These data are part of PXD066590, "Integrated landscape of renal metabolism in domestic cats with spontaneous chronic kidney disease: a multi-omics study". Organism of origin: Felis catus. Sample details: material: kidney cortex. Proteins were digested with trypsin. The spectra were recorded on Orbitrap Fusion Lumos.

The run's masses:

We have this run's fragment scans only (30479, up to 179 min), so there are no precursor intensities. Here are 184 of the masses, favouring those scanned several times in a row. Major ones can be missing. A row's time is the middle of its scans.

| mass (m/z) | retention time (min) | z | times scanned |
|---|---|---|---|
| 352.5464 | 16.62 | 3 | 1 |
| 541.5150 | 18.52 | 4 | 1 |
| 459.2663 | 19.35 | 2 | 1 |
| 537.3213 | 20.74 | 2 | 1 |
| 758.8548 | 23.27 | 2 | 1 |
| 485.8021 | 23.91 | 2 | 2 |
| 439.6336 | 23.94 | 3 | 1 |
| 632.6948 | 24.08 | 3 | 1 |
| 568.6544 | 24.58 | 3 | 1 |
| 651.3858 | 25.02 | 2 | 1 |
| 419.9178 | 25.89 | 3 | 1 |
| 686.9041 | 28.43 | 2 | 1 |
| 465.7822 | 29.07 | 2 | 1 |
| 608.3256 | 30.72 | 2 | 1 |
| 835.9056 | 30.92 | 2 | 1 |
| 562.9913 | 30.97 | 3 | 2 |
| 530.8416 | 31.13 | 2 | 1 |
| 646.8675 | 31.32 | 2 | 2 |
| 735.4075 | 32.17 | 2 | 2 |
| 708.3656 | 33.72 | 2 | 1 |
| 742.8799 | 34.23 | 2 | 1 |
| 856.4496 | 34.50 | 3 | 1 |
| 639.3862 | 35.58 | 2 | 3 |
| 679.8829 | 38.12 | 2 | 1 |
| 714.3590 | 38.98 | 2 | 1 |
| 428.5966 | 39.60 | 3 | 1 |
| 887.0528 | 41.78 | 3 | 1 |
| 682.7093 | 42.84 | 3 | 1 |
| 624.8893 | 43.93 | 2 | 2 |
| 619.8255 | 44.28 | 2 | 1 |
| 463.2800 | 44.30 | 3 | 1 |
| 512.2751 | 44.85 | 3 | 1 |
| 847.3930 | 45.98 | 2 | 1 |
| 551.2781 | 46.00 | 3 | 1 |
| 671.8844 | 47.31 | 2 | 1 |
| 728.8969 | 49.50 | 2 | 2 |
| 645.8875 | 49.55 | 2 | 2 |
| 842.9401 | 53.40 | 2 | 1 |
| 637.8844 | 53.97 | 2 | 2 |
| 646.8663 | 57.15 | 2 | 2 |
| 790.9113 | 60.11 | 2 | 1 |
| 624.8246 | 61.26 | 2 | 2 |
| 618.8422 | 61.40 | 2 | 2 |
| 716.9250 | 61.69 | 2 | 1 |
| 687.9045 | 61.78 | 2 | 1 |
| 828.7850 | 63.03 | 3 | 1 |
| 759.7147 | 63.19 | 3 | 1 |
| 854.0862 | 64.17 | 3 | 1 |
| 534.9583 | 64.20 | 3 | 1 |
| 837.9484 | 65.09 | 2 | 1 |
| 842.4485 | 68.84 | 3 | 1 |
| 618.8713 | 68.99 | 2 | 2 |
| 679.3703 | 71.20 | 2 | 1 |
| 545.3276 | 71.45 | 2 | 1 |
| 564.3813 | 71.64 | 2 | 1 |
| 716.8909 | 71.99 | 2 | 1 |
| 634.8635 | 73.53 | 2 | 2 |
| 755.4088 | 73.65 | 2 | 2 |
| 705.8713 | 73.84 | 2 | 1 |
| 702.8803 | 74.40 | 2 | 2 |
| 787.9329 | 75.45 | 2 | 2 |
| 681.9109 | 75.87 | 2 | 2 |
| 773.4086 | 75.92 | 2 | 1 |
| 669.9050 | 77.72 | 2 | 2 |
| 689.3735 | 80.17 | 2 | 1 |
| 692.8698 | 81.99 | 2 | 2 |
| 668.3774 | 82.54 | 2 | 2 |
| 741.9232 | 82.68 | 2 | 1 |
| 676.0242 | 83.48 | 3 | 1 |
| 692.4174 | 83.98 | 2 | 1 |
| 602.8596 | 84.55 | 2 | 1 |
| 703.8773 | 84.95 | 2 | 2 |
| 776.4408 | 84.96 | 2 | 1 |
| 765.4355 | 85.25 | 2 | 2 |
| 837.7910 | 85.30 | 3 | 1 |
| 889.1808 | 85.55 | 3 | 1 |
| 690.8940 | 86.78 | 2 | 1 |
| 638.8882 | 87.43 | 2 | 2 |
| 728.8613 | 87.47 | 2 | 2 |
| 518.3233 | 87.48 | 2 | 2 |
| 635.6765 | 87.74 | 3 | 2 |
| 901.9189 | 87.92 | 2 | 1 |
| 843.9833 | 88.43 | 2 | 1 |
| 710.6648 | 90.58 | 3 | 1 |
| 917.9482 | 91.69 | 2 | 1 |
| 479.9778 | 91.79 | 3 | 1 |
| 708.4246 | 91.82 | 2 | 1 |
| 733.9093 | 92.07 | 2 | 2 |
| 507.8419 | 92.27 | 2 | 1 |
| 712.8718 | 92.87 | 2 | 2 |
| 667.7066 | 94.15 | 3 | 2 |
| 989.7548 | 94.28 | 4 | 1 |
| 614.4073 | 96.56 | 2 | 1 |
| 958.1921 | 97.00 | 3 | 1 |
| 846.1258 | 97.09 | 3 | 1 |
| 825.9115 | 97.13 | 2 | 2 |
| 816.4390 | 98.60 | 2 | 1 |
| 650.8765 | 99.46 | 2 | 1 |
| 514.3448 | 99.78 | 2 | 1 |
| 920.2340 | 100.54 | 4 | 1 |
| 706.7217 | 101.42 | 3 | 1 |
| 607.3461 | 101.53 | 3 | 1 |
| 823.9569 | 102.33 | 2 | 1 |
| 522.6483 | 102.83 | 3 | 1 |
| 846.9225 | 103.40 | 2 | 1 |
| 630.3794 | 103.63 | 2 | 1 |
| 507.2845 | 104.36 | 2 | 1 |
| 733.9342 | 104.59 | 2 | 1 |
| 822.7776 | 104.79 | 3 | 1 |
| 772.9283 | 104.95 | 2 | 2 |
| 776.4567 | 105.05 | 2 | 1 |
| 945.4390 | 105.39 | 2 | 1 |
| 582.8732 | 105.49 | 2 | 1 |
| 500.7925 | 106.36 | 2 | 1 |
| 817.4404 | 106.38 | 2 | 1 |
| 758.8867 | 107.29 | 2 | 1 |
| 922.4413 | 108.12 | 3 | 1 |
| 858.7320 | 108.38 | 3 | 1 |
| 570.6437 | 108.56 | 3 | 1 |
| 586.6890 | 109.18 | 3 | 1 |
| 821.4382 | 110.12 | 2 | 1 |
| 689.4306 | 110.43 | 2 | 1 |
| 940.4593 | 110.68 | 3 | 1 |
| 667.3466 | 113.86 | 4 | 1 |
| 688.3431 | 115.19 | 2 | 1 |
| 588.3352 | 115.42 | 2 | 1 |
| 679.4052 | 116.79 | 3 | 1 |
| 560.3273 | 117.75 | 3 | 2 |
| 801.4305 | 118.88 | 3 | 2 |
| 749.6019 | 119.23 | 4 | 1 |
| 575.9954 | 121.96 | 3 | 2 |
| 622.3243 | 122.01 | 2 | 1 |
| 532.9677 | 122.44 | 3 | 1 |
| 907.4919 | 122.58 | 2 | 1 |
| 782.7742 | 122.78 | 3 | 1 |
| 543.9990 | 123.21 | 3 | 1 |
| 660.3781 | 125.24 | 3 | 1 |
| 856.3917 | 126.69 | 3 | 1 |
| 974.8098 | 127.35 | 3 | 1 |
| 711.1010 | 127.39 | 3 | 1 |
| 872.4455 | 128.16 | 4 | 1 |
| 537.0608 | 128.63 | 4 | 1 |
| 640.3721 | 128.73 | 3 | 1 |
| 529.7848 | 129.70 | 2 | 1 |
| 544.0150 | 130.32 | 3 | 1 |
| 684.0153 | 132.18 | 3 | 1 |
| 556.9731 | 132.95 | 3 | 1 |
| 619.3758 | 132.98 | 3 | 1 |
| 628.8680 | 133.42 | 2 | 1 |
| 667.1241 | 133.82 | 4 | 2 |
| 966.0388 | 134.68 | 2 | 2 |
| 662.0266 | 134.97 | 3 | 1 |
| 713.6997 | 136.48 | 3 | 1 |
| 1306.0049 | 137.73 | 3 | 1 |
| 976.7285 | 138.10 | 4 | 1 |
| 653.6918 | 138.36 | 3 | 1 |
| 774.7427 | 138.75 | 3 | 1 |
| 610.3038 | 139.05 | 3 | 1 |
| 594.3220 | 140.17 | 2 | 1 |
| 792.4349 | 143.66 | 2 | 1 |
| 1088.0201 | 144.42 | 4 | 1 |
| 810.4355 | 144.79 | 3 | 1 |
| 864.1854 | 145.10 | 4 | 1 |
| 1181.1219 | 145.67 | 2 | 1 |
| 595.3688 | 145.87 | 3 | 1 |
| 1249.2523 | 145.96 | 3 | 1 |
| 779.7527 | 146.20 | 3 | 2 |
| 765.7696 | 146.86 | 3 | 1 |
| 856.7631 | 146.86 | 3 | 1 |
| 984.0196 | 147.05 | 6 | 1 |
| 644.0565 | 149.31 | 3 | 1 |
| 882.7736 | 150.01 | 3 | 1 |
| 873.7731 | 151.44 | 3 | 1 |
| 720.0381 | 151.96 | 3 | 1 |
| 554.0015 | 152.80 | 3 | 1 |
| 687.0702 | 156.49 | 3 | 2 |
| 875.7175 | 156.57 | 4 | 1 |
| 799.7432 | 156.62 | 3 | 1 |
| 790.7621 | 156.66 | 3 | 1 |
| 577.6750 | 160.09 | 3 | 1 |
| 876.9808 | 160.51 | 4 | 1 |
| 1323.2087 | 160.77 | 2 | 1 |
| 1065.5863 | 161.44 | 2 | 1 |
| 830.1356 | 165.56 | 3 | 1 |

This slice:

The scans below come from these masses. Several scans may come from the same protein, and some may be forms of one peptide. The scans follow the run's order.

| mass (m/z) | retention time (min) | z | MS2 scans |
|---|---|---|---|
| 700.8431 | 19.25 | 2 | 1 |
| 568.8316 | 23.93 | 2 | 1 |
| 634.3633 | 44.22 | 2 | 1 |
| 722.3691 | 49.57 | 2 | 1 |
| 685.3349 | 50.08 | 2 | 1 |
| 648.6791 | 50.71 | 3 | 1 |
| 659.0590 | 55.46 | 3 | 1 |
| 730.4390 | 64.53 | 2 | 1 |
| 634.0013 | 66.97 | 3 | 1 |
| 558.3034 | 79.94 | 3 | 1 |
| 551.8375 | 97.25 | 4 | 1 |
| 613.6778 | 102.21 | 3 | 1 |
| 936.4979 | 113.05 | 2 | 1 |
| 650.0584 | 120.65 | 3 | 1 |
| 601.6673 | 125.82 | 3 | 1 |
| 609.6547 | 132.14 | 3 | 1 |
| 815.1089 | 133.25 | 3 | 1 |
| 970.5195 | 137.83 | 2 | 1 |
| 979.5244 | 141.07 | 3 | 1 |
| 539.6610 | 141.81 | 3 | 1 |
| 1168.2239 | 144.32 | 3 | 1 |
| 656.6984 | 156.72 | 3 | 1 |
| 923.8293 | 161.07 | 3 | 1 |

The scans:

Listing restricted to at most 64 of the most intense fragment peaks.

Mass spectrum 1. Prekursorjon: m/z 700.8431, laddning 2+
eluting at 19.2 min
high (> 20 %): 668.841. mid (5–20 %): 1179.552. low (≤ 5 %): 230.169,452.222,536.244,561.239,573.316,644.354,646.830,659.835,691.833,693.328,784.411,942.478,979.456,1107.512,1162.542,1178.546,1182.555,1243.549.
Sequences that fit:
1. (+229.16)-GASQAGM(+15.99)TGYGR (prob. 0.85)
From: Transgelin (TAGLN, A0ABI8ADB1)
Assignments:
230.17  whole tag
452.22  y4
536.24  y5-NH3
573.32  b4
644.35  b5
668.84  parent-CH4SO++
691.83  parent-H2O++
693.33  y7-CH4SO
784.41  b7-CH4SO
942.48  b9-CH4SO
979.46  y10-CH4SO

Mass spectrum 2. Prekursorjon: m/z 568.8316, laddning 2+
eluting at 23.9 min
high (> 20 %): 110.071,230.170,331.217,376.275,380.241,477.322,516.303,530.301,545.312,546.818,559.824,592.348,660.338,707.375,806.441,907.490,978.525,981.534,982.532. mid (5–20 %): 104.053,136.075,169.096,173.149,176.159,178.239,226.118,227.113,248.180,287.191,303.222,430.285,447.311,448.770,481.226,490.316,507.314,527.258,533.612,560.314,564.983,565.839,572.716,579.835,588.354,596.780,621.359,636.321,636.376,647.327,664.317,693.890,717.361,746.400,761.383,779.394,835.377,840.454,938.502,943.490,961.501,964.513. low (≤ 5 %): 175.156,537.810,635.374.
Sequences that fit: no reliable match

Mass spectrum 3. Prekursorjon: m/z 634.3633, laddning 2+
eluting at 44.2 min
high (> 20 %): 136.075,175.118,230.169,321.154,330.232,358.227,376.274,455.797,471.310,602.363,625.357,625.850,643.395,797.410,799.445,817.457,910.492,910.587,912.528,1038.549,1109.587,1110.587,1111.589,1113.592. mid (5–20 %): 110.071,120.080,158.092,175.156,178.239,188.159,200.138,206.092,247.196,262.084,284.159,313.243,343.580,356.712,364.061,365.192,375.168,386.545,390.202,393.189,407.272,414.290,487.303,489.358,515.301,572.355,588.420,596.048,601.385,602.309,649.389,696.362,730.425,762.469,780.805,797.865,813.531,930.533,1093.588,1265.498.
Sequences that fit:
1. (+229.16)-QITASSIYR (prob. 0.99)
From: Milk fat globule EGF and factor V/VIII domain containing (MFGE8, A0ABI7YUF9)
Assignments:
136.08  immonium Y
158.09  y1-NH3
175.12  y1
230.17  whole tag
321.15  y2-NH3
330.23  a1
358.23  b1
390.20  y7-H2O++
471.31  b2
572.36  b3
625.36  parent-H2O++
625.85  parent-NH3++
643.40  b4
696.36  y6
730.43  b5
797.41  y7
799.45  b6-H2O
817.46  b6
910.49  y8
912.53  b7-H2O
930.53  b7

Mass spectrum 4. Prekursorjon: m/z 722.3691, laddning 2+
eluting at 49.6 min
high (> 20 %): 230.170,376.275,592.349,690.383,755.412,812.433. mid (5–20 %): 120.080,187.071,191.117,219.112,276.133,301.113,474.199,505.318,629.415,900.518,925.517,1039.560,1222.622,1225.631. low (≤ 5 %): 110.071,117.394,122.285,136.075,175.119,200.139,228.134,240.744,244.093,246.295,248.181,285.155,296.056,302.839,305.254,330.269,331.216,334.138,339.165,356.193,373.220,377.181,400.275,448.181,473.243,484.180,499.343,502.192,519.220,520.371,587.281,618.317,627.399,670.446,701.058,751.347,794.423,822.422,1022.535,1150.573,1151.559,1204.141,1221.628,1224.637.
Sequences that fit:
1. AFGENIGYSEK(+229.16) (prob. 0.99)
From: Sodium/potassium-transporting ATPase subunit beta (ATP1B1, A0ABI7W9M3)
Assignments:
120.08  immonium F
136.08  immonium Y
187.07  int. GE
191.12  a2
200.14  int. NI-CO
219.11  b2
228.13  int. NI
230.17  whole tag
244.09  int. EN
276.13  b3
285.16  int. NIG
301.11  int. GEN
334.14  int. FGE
376.28  y1
448.18  int. FGEN
502.19  b5-NH3
505.32  y2
519.22  b5
592.35  y3
755.41  y4
794.42  y5-H2O
812.43  y5
925.52  y6
1022.54  y7-NH3
1039.56  y7
1225.63  y9

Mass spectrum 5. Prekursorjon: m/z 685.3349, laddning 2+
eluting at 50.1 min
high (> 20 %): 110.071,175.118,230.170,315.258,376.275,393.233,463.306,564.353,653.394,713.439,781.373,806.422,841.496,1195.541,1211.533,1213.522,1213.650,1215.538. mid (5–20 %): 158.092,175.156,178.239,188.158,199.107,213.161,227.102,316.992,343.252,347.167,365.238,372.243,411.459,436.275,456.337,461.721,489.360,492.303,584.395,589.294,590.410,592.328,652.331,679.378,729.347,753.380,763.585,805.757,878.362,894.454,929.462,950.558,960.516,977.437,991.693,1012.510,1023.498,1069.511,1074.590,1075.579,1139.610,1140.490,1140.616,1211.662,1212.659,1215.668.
Sequences that fit:
1. (+229.16)-YVC(+57.02)ELEGDR (prob. 0.99)
From: Nicotinamide N-methyltransferase (NNMT, A0ABI7ZDY4)
Assignments:
158.09  y1-NH3
175.12  y1
230.17  whole tag
347.17  y3
365.24  a1
393.23  b1
492.30  b2
589.29  y5
652.33  b3
753.38  a4
781.37  b4
878.36  y7
894.45  b5
977.44  y8
1023.50  b6
1195.54  b8
Probable co-eluting peptide: (+229.16)-LIQEQHPEEETIK(+229.16) (3+, m/z 684.72): y1 376.28, b2 456.34, y2 489.36, b3 584.40, y3 590.41, b4 713.44, b5 841.50, y7 1074.59

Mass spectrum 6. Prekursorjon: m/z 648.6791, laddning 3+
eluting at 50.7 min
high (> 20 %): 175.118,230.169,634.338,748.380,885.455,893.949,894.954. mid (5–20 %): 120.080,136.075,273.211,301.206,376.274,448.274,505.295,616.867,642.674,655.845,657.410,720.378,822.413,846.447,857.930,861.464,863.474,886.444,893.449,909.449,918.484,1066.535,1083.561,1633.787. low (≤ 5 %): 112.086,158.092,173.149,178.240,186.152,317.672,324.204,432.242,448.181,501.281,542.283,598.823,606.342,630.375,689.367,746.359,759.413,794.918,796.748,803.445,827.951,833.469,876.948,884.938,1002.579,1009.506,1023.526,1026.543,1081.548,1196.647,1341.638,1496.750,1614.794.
Sequences that fit:
1. (+229.16)-AFGENIGYSEK(+229.16)DR (prob. 0.99)
From: Sodium/potassium-transporting ATPase subunit beta (ATP1B1, A0ABI7W9M3)
Assignments:
112.09  immonium R-NH3
120.08  immonium F
136.08  immonium Y
158.09  y1-NH3
175.12  y1
230.17  whole tag
273.21  a1
301.21  b1
324.20  y3++
432.24  y5++
448.18  int. FGEN
448.27  b2
505.30  b3
542.28  y7++
598.82  y8++
606.34  a4
630.38  y3-NH3
634.34  b4
642.67  parent-H2O+++
655.85  y9++
689.37  int. SEK(+229.16)D
748.38  b5
759.41  y4-NH3
822.41  y12++
827.95  b11++
833.47  a6
846.45  y5-NH3
861.46  b6
863.47  y5
876.95  b12-NH3++
885.46  b12++
918.48  b7
1009.51  y6-NH3
1026.54  y6
1066.54  y7-NH3
1081.55  b8
1083.56  y7
1196.65  y8
1496.75  y11

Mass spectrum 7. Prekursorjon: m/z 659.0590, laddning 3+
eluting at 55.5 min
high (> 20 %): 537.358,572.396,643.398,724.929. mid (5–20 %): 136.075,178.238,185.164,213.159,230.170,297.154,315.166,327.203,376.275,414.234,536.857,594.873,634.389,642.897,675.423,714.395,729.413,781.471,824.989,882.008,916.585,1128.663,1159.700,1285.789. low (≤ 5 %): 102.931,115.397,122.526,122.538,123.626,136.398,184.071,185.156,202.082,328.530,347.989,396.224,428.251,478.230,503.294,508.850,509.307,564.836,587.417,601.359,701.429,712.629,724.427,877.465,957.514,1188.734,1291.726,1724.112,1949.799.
Sequences that fit:
1. LVNSLYPDGSK(+229.16)PVK(+229.16) (prob. 0.99)
From: Transgelin (TAGLN, A0ABI8ADB1)
Assignments:
136.08  immonium Y
184.07  int. NS-H2O
185.16  a2
202.08  int. NS
213.16  b2
230.17  whole tag
297.15  int. NSL-H2O
315.17  int. NSL
327.20  b3
376.28  y1
396.22  b4-H2O
414.23  b4
478.23  int. NSLY
508.85  y5++
509.31  b5-H2O
537.36  y6++
572.40  y3
594.87  y7++
634.39  y8-H2O++
643.40  y8++
714.40  int. PDGSK(+229.16)
724.93  y9++
781.47  y10++
824.99  y11++
882.01  y12++
1188.73  y7
1285.79  y8

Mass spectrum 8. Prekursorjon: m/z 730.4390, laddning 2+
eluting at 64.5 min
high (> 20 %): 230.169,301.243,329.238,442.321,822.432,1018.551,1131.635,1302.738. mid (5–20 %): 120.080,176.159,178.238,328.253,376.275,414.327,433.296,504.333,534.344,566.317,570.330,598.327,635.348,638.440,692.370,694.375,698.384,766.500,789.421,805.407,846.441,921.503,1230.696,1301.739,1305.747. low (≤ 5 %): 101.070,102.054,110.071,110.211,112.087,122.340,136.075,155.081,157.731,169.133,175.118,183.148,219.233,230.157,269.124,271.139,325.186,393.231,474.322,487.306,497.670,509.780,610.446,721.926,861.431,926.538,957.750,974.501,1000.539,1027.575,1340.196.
Sequences that fit:
1. (+229.16)-VLPVQC(+57.02)TGK(+229.16) (prob. 0.99)
From: Sodium/potassium-transporting ATPase subunit beta (ATP1B1, A0ABI7W9M3)
Assignments:
101.07  immonium Q
230.17  whole tag
301.24  a1
325.19  int. PVQ
329.24  b1
376.28  y1
414.33  a2
433.30  y2
442.32  b2
509.78  y7++
534.34  y3
566.32  y8++
610.45  a4
638.44  b4
694.38  y4
721.93  parent-NH3++
766.50  b5
805.41  y5-NH3
822.43  y5
921.50  y6
926.54  b6
1000.54  y7-H2O
1018.55  y7
1027.58  b7
1131.64  y8

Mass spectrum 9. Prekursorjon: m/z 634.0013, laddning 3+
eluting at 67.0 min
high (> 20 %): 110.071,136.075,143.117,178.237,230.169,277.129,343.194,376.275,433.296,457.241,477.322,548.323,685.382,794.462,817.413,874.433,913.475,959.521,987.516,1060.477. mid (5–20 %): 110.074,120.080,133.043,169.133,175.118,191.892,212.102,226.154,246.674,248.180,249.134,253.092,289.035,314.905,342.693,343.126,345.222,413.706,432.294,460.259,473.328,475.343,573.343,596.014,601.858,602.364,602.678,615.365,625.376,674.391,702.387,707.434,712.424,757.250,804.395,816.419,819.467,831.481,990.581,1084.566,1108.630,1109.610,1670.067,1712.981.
Sequences that fit:
1. (+229.16)-ETLEDGLPMHDGK(+229.16) (prob. 0.99)
From: heme oxygenase (biliverdin-producing) (HMOX2, A0ABI7WGS2)
Assignments:
110.07  immonium H
230.17  whole tag
253.09  int. HD
343.19  y4++
376.28  y1
433.30  y2
457.24  y6++
460.26  b2
548.32  y3
573.34  b3
674.39  a4
685.38  y4
702.39  b4
816.42  y5
817.41  b5
874.43  b6
913.48  y6
959.52  a7
987.52  b7
1084.57  b8

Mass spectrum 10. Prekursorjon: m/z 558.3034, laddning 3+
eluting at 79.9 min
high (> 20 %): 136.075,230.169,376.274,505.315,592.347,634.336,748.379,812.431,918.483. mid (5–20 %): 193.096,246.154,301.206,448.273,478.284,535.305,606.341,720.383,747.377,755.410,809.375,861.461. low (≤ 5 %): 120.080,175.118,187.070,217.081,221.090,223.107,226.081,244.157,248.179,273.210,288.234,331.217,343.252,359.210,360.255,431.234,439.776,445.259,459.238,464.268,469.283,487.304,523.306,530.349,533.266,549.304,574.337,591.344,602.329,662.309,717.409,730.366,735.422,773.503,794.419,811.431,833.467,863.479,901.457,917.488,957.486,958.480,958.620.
Against scan 4, the neutral mass is about 229.16 Da heavier. The peaks in common include that scan's y1, y2, y3, y4 and y5. Shifted by that mass: scan 4's b2 to 448.27, b5 to 748.38.
Sequences that fit:
1. (+229.16)-AFGENIGYSEK(+229.16) (prob. 0.99)
From: Sodium/potassium-transporting ATPase subunit beta (ATP1B1, A0ABI7W9M3)
Assignments:
120.08  immonium F
136.08  immonium Y
187.07  int. GE
193.10  int. GY-CO
217.08  int. SE
221.09  int. GY
230.17  whole tag
244.16  y2-H2O++
273.21  a1
301.21  b1
376.27  y1
448.27  b2
487.30  y2-H2O
505.32  y2
574.34  y3-H2O
592.35  y3
606.34  a4
634.34  b4
720.38  a5
730.37  b5-H2O
748.38  b5
755.41  y4
794.42  y5-H2O
812.43  y5
833.47  a6
861.46  b6
901.46  b7-NH3
918.48  b7

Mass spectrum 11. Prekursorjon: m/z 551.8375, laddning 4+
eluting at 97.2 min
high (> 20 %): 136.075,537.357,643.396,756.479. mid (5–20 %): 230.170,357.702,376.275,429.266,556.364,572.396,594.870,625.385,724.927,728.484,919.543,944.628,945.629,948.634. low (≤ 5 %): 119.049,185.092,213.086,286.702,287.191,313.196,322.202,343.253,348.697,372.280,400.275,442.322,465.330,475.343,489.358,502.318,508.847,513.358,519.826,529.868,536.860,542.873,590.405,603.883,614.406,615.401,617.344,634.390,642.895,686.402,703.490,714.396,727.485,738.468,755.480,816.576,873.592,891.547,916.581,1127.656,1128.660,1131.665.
Relative to scan 7, this peptide measures about 229.17 Da heavier. Shared peaks include scan 7's y1, y3, y5++, y6++, y7++ and y9++. Moved by the same mass: scan 7's b2 to 442.32, b3 to 556.36, b4 to 643.40.
Sequences that fit:
1. (+229.16)-LVNSLYPDGSK(+229.16)PVK(+229.16) (prob. 0.99)
From: Transgelin (TAGLN, A0ABI8ADB1)
Assignments:
136.08  immonium Y
185.09  int. PD-CO
213.09  int. PD
230.17  whole tag
286.70  y3++
343.25  b1
376.28  y1
429.27  y8+++
442.32  b2
465.33  y4++
475.34  y2
502.32  int. GSK(+229.16)
508.85  y5++
537.36  y6++
556.36  b3
572.40  y3
594.87  y7++
615.40  a4
617.34  int. DGSK(+229.16)
625.39  b4-H2O
634.39  y8-H2O++
643.40  b4
714.40  int. PDGSK(+229.16)
724.93  y9++
728.48  a5
738.47  b5-H2O
756.48  b5
891.55  a6
919.54  b6

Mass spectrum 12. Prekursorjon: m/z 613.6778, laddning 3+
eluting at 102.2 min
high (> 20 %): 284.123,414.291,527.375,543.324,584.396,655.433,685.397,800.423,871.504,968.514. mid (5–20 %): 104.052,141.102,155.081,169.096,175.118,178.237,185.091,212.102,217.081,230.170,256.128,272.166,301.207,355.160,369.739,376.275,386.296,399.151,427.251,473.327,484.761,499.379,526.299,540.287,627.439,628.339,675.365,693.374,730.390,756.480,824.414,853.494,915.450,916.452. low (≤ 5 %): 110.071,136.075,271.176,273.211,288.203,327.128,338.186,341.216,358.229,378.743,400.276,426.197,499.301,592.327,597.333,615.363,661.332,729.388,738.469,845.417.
Sequences that fit:
1. (+229.16)-ALIGATDPADAAPGTIR (prob. 0.99)
From: nucleoside-diphosphate kinase (A0ABI7WED9)
Assignments:
141.10  int. PA-CO
155.08  int. PG
169.10  int. PA
175.12  y1
217.08  int. TD
230.17  whole tag
256.13  int. PGT
271.18  y2-NH3
272.17  y5++
273.21  a1
284.12  int. DPA
288.20  y2
301.21  b1
355.16  int. PADA
386.30  a2
399.15  int. DPAD
414.29  b2
426.20  int. PADAA
484.76  y10++
499.38  a3
526.30  y5-NH3
527.38  b3
543.32  y5
584.40  b4
597.33  y6-NH3
627.44  a5
655.43  b5
685.40  y7
738.47  b6-H2O
756.48  b6
800.42  y8
853.49  b7-H2O
871.50  b7
968.51  y10
Probable co-eluting peptide: (+229.16)-QSFTMVADTPENLR (3+, m/z 613.32): b3 592.33, y5 628.34, b4 693.37, y6 729.39, b5 824.41, y8 915.45

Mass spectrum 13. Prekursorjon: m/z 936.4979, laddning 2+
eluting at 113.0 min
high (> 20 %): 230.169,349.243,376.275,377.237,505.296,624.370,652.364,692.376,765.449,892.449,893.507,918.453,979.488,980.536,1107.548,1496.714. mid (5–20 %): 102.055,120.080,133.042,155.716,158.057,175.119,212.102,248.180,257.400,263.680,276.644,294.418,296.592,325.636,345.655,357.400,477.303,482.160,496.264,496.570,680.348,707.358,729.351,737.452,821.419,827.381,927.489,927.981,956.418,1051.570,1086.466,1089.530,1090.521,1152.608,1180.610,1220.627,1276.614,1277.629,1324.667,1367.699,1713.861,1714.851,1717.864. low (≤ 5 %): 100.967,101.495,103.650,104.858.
Sequences that fit:
1. (+229.16)-FQFIQSAEGSGDK(+229.16) (prob. 0.99)
From: Milk fat globule EGF and factor V/VIII domain containing (MFGE8, A0ABI7YUF9)
Assignments:
102.06  immonium E
120.08  immonium F
230.17  whole tag
349.24  a1
376.28  y1
377.24  b1
477.30  a2
505.30  b2
624.37  a3
652.36  b3
692.38  y5
737.45  a4
765.45  b4
821.42  y6
892.45  y7
893.51  b5
927.49  parent-H2O++
927.98  parent-NH3++
979.49  y8
980.54  b6
1051.57  b7
1089.53  y9-H2O
1090.52  y9-NH3
1107.55  y9
1180.61  b8
1220.63  y10
1324.67  b10
1367.70  y11
1496.71  b12

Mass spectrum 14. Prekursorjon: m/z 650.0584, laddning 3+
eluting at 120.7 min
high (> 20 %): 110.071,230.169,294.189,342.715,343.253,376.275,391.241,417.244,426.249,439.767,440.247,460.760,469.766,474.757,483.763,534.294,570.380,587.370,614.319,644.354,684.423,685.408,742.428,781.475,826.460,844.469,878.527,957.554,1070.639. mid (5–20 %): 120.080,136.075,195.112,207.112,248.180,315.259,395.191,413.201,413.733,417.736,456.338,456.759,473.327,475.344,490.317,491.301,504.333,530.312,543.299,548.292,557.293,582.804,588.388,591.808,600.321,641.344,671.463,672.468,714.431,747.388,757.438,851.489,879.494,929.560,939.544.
Sequences that fit:
1. (+229.16)-AAGTGGLSLLPPPPGGK(+229.16) (prob. 0.99)
From: Adaptin ear-binding coat-associated protein 1 (NECAP1, A0ABI7Y0W4)
Assignments:
230.17  whole tag
294.19  y4++
342.72  y5++
376.28  y1
391.24  y6++
439.77  y7++
490.32  y3
530.31  b4
587.37  y4
644.35  b6
684.42  y5
757.44  b7
781.48  y6
826.46  b8-H2O
844.47  b8
878.53  y7
929.56  a9
939.54  b9-H2O
957.55  b9
1070.64  b10

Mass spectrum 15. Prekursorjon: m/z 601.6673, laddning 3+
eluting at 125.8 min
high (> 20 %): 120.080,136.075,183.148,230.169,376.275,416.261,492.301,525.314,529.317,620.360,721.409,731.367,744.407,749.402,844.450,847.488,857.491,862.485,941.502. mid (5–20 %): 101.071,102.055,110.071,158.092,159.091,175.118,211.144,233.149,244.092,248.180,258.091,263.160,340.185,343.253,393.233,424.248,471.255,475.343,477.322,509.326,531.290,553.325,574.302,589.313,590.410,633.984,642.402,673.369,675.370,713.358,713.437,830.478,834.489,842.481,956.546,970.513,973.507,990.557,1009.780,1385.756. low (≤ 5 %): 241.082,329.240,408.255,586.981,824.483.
Sequences that fit:
1. (+229.16)-YVQELPLEADGALR (prob. 0.99)
From: von Willebrand factor A domain containing 5A (VWA5A, A0ABI7Z450)
Assignments:
101.07  immonium Q
102.06  immonium E
136.08  immonium Y
158.09  y1-NH3
175.12  y1
183.15  int. LP-CO
211.14  int. LP
230.17  whole tag
244.09  int. ADG
340.19  int. ELP
393.23  b1
416.26  y4
471.26  y9++
492.30  b2
531.29  y5
620.36  b3
713.36  y7-H2O
721.41  a4
731.37  y7
749.40  b4
834.49  a5
844.45  y8
862.49  b5
941.50  y9

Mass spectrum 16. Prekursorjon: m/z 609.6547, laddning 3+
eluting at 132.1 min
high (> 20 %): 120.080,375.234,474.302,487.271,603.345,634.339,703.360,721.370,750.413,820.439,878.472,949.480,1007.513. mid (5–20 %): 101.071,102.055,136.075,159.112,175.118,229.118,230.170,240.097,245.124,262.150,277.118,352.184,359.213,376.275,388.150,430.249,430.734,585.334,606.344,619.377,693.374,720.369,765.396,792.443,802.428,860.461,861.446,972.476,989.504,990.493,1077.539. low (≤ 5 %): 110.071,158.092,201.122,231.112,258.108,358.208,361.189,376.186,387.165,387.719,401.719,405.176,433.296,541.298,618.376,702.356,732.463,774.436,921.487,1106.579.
Sequences that fit:
1. (+229.16)-EAGFSVEQFEVISR (prob. 0.99)
From: Nicotinamide N-methyltransferase (NNMT, A0ABI7ZDY4)
Assignments:
101.07  immonium Q
102.06  immonium E
120.08  immonium F
158.09  y1-NH3
175.12  y1
201.12  int. IS
229.12  int. VE
230.17  whole tag
240.10  int. EQ-H2O
245.12  y2-NH3
258.11  int. EQ
262.15  y2
277.12  int. FE
358.21  y3-NH3
359.21  b1
375.23  y3
376.19  int. FEV
387.17  int. EQF-H2O
405.18  int. EQF
430.25  b2
430.73  y7-H2O++
474.30  y4
487.27  b3
585.33  y5-H2O
603.35  y5
606.34  a4
634.34  b4
693.37  a5
703.36  b5-H2O
721.37  b5
750.41  y6
792.44  a6
802.43  b6-H2O
820.44  b6
860.46  y7-H2O
861.45  y7-NH3
878.47  y7
921.49  a7
949.48  b7
989.50  y8-H2O
990.49  y8-NH3
1007.51  y8
1077.54  b8
1106.58  y9

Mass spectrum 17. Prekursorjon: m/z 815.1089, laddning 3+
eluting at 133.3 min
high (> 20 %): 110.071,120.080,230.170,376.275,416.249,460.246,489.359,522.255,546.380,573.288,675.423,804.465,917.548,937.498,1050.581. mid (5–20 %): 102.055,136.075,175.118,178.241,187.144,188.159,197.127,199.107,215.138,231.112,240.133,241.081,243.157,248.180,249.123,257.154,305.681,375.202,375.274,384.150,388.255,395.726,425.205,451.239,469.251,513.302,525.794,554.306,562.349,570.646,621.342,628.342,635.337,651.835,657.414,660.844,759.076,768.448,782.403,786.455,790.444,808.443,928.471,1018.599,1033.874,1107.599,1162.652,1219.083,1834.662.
Sequences that fit:
1. (+229.16)-WPPPTELGSSGSTLEEGIK(+229.16) (prob. 0.99)
From: LIM zinc-binding domain-containing protein (LIMA1, A0ABI8ABU0)
Assignments:
102.06  immonium E
187.14  int. TL-CO
197.13  int. TL-H2O
199.11  int. PT
215.14  int. TL
230.17  whole tag
376.28  y1
388.26  a1
416.25  b1
425.21  int. PPTE
489.36  y2
513.30  b2
522.26  int. PPPTE
546.38  y3
635.34  int. PPPTEL
657.41  y4-H2O
675.42  y4
786.46  y5-H2O
790.44  b5-H2O
804.47  y5
917.55  y6
937.50  b6
1018.60  y7
1050.58  b7
1107.60  b8
1162.65  y9

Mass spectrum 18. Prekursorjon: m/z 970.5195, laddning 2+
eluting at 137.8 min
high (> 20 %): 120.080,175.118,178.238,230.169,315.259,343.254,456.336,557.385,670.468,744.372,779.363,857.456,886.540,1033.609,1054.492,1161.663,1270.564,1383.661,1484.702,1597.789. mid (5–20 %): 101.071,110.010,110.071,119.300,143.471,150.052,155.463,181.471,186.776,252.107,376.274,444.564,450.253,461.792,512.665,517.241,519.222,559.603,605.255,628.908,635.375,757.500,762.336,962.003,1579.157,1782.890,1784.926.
Sequences that fit:
1. (+229.16)-LLTISEFQPTYQDR (prob. 0.99)
From: Sodium/potassium-transporting ATPase subunit beta (ATP1B1, A0ABI7W9M3)
Assignments:
101.07  immonium Q
120.08  immonium F
175.12  y1
230.17  whole tag
315.26  a1
343.25  b1
456.34  b2
557.39  b3
605.26  int. PTYQD
670.47  b4
757.50  b5
762.34  y6-NH3
779.36  y6
886.54  b6
962.00  parent-NH3++
1033.61  b7
1054.49  y8
1161.66  b8
1270.56  y10
1383.66  y11
1484.70  y12
1597.79  y13

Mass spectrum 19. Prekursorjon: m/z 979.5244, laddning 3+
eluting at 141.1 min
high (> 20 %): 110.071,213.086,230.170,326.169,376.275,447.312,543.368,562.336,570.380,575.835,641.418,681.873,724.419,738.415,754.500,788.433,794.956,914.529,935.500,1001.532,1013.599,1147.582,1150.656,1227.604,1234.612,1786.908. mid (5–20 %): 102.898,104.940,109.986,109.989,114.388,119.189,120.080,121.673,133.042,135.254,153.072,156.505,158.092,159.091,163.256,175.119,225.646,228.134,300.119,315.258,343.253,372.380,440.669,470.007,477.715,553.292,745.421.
Sequences that fit:
1. (+229.16)-QVLALC(+57.02)VHPDLLNSPDFPEDAK(+229.16) (prob. 0.99)
From: alanine transaminase (GPT, A0ABI7VSH9)
Assignments:
110.07  immonium H
120.08  immonium F
133.04  immonium C(cam)
213.09  int. PD
228.13  int. LN
230.17  whole tag
300.12  int. SPD
326.17  int. PDL
376.28  y1
447.31  y2
562.34  y3
570.38  b3
575.84  b8++
641.42  b4
681.87  b10++
738.42  b11++
754.50  b5
788.43  y5
794.96  b12++
914.53  b6
935.50  y6
1001.53  b16++
1013.60  b7
1147.58  y8
1150.66  b8
1234.61  y9
1786.91  y14

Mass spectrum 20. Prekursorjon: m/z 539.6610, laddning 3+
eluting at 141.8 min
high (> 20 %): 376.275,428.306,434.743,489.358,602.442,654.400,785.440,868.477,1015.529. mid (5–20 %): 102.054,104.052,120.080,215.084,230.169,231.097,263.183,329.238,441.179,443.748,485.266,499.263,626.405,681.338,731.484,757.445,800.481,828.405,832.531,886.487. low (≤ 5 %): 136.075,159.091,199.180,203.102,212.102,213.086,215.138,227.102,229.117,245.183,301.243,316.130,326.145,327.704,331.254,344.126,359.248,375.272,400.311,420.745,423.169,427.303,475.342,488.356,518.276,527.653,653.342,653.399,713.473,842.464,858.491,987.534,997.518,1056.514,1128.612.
Sequences that fit:
1. (+229.16)-VVPEMTELLK(+229.16) (prob. 0.99)
From: Electron transfer flavoprotein subunit alpha, mitochondrial (ETFA, A0ABI7Y222)
Assignments:
102.05  immonium E
104.05  immonium M
203.10  int. TE-CO
213.09  int. TE-H2O
227.10  int. PE
230.17  whole tag
231.10  int. TE
245.18  y2++
301.24  a1
329.24  b1
359.25  y1-NH3
376.28  y1
400.31  a2
428.31  b2
489.36  y2
602.44  y3
626.41  a4
654.40  b4
713.47  y4-H2O
731.48  y4
757.45  a5
785.44  b5
832.53  y5
858.49  a6
868.48  b6-H2O
886.49  b6
987.53  a7
997.52  b7-H2O
1015.53  b7
1128.61  b8

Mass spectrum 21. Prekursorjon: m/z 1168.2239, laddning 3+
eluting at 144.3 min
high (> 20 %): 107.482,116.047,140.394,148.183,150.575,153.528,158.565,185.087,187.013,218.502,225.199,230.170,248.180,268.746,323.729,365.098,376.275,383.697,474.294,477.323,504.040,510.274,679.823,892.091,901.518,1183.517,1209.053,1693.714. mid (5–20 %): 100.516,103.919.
Sequences that fit:
1. (+229.16)-LMQQLQDLEEC(+57.02)REELDTDEYEETK(+229.16) (prob. 0.60)
From: Beta-catenin-interacting ICAT domain-containing protein (LZIC, A0ABI8A655), if the peptide is right
Assignments:
230.17  whole tag
376.28  y1
474.29  b2
477.32  y2
1209.05  y17++

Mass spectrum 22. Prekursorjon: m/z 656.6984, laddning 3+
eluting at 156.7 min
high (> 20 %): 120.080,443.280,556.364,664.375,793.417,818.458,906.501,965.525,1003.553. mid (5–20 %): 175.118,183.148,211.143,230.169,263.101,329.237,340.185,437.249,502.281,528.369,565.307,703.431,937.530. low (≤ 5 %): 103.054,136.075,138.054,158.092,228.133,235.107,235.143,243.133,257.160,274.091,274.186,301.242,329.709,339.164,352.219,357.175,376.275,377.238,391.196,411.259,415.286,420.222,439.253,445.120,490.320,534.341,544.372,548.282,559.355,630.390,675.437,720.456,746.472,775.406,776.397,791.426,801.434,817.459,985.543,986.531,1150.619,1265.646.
Sequences that fit:
1. (+229.16)-VNLFDFPLEVQYVR (prob. 0.99)
From: Milk fat globule EGF and factor V/VIII domain containing (MFGE8, A0ABI7YUF9)
Assignments:
120.08  immonium F
136.08  immonium Y
158.09  y1-NH3
175.12  y1
183.15  int. PL-CO
211.14  int. PL
228.13  int. NL
230.17  whole tag
235.11  int. FD-CO
243.13  int. LE
257.16  y2-NH3
263.10  int. FD
274.19  y2
301.24  a1
329.24  b1
339.16  int. EVQ-H2O
340.19  int. PLE
357.18  int. EVQ
391.20  int. VQY
415.29  a2
420.22  y3-NH3
437.25  y3
439.25  int. PLEV
443.28  b2
502.28  y8++
528.37  a3
548.28  y4-NH3
556.36  b3
565.31  y4
664.38  y5
675.44  a4
703.43  b4
775.41  y6-H2O
776.40  y6-NH3
793.42  y6
801.43  b5-NH3
818.46  b5
906.50  y7
937.53  a6
965.53  b6
985.54  y8-H2O
986.53  y8-NH3
1003.55  y8
1150.62  y9
1265.65  y10

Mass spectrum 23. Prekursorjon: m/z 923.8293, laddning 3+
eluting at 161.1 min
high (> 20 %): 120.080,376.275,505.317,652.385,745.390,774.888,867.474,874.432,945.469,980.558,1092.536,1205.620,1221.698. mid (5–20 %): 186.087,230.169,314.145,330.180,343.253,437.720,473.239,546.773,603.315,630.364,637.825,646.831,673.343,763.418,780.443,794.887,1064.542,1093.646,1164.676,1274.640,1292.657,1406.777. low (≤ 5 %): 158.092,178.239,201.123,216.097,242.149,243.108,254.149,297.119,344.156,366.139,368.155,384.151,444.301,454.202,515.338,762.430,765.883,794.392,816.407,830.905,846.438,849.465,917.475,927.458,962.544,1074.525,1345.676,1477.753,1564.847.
Sequences that fit:
1. (+229.16)-LTADDEAFLSANAGAILSQFEK(+229.16) (prob. 0.99)
From: Beta-catenin-interacting ICAT domain-containing protein (LZIC, A0ABI8A655)
Assignments:
120.08  immonium F
158.09  int. AN-CO
186.09  int. AN
201.12  int. LS
216.10  int. SQ
230.17  whole tag
242.15  int. GAI
243.11  int. NAG
314.15  int. ANAG
343.25  b1
344.16  int. SANA
376.28  y1
444.30  b2
505.32  y2
515.34  b3
630.36  b4
652.39  y3
745.39  b5
762.43  y4-H2O
763.42  y4-NH3
780.44  y4
846.44  a6
849.47  y5-H2O
867.47  y5
874.43  b6
917.48  a7
927.46  b7-H2O
945.47  b7
962.54  y6-H2O
980.56  y6
1064.54  a8
1074.53  b8-H2O
1092.54  b8
1093.65  y7
1164.68  y8
1205.62  b9
1221.70  y9
1274.64  b10-H2O
1292.66  b10
1345.68  b11-H2O
1406.78  y11
1564.85  y13

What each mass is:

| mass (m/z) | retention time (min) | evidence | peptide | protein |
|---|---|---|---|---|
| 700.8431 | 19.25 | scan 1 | (+229.16)-GASQAGM(+15.99)TGYGR | TAGLN |
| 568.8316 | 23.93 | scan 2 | not assigned | - |
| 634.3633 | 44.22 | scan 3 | (+229.16)-QITASSIYR | MFGE8 |
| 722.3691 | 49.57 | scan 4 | AFGENIGYSEK(+229.16) | ATP1B1 |
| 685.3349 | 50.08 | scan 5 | (+229.16)-YVC(+57.02)ELEGDR | NNMT |
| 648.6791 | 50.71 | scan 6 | (+229.16)-AFGENIGYSEK(+229.16)DR | ATP1B1 |
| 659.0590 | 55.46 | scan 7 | LVNSLYPDGSK(+229.16)PVK(+229.16) | TAGLN |
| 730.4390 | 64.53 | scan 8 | (+229.16)-VLPVQC(+57.02)TGK(+229.16) | ATP1B1 |
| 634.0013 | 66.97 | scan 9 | (+229.16)-ETLEDGLPMHDGK(+229.16) | HMOX2 |
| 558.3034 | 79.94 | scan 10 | (+229.16)-AFGENIGYSEK(+229.16) | ATP1B1 |
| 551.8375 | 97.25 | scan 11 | (+229.16)-LVNSLYPDGSK(+229.16)PVK(+229.16) | TAGLN |
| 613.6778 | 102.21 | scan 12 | (+229.16)-ALIGATDPADAAPGTIR | nucleoside-diphosphate kinase (A0ABI7WED9) |
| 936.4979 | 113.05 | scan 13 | (+229.16)-FQFIQSAEGSGDK(+229.16) | MFGE8 |
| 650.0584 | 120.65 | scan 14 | (+229.16)-AAGTGGLSLLPPPPGGK(+229.16) | NECAP1 |
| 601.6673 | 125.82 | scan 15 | (+229.16)-YVQELPLEADGALR | VWA5A |
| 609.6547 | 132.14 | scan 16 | (+229.16)-EAGFSVEQFEVISR | NNMT |
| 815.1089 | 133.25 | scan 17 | (+229.16)-WPPPTELGSSGSTLEEGIK(+229.16) | LIMA1 |
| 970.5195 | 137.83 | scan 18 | (+229.16)-LLTISEFQPTYQDR | ATP1B1 |
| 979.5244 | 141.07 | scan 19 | (+229.16)-QVLALC(+57.02)VHPDLLNSPDFPEDAK(+229.16) | GPT |
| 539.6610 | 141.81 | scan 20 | (+229.16)-VVPEMTELLK(+229.16) | ETFA |
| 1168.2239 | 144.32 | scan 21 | (+229.16)-LMQQLQDLEEC(+57.02)REELDTDEYEETK(+229.16) (uncertain) | LZIC, if the peptide is right |
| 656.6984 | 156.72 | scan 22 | (+229.16)-VNLFDFPLEVQYVR | MFGE8 |
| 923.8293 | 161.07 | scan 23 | (+229.16)-LTADDEAFLSANAGAILSQFEK(+229.16) | LZIC |

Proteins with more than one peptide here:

- Scans 1, 7 and 11: 2 peptides of Transgelin (TAGLN, A0ABI8ADB1). These scans cover residues 94-107 and 213-224 of its 230 residues.
- Scans 3, 13 and 22: 3 peptides of Milk fat globule EGF and factor V/VIII domain containing (MFGE8, A0ABI7YUF9). These scans cover residues 203-215, 228-241 and 280-288 of its 422 residues.
- Scans 4, 6, 8, 10 and 18: 4 peptides of Sodium/potassium-transporting ATPase subunit beta (ATP1B1, A0ABI7W9M3). These scans cover residues 58-71, 208-216 and 278-290 of its 303 residues.
- Scans 5 and 16: 2 peptides of Nicotinamide N-methyltransferase (NNMT, A0ABI7ZDY4). These scans cover residues 112-120 and 226-239 of its 263 residues.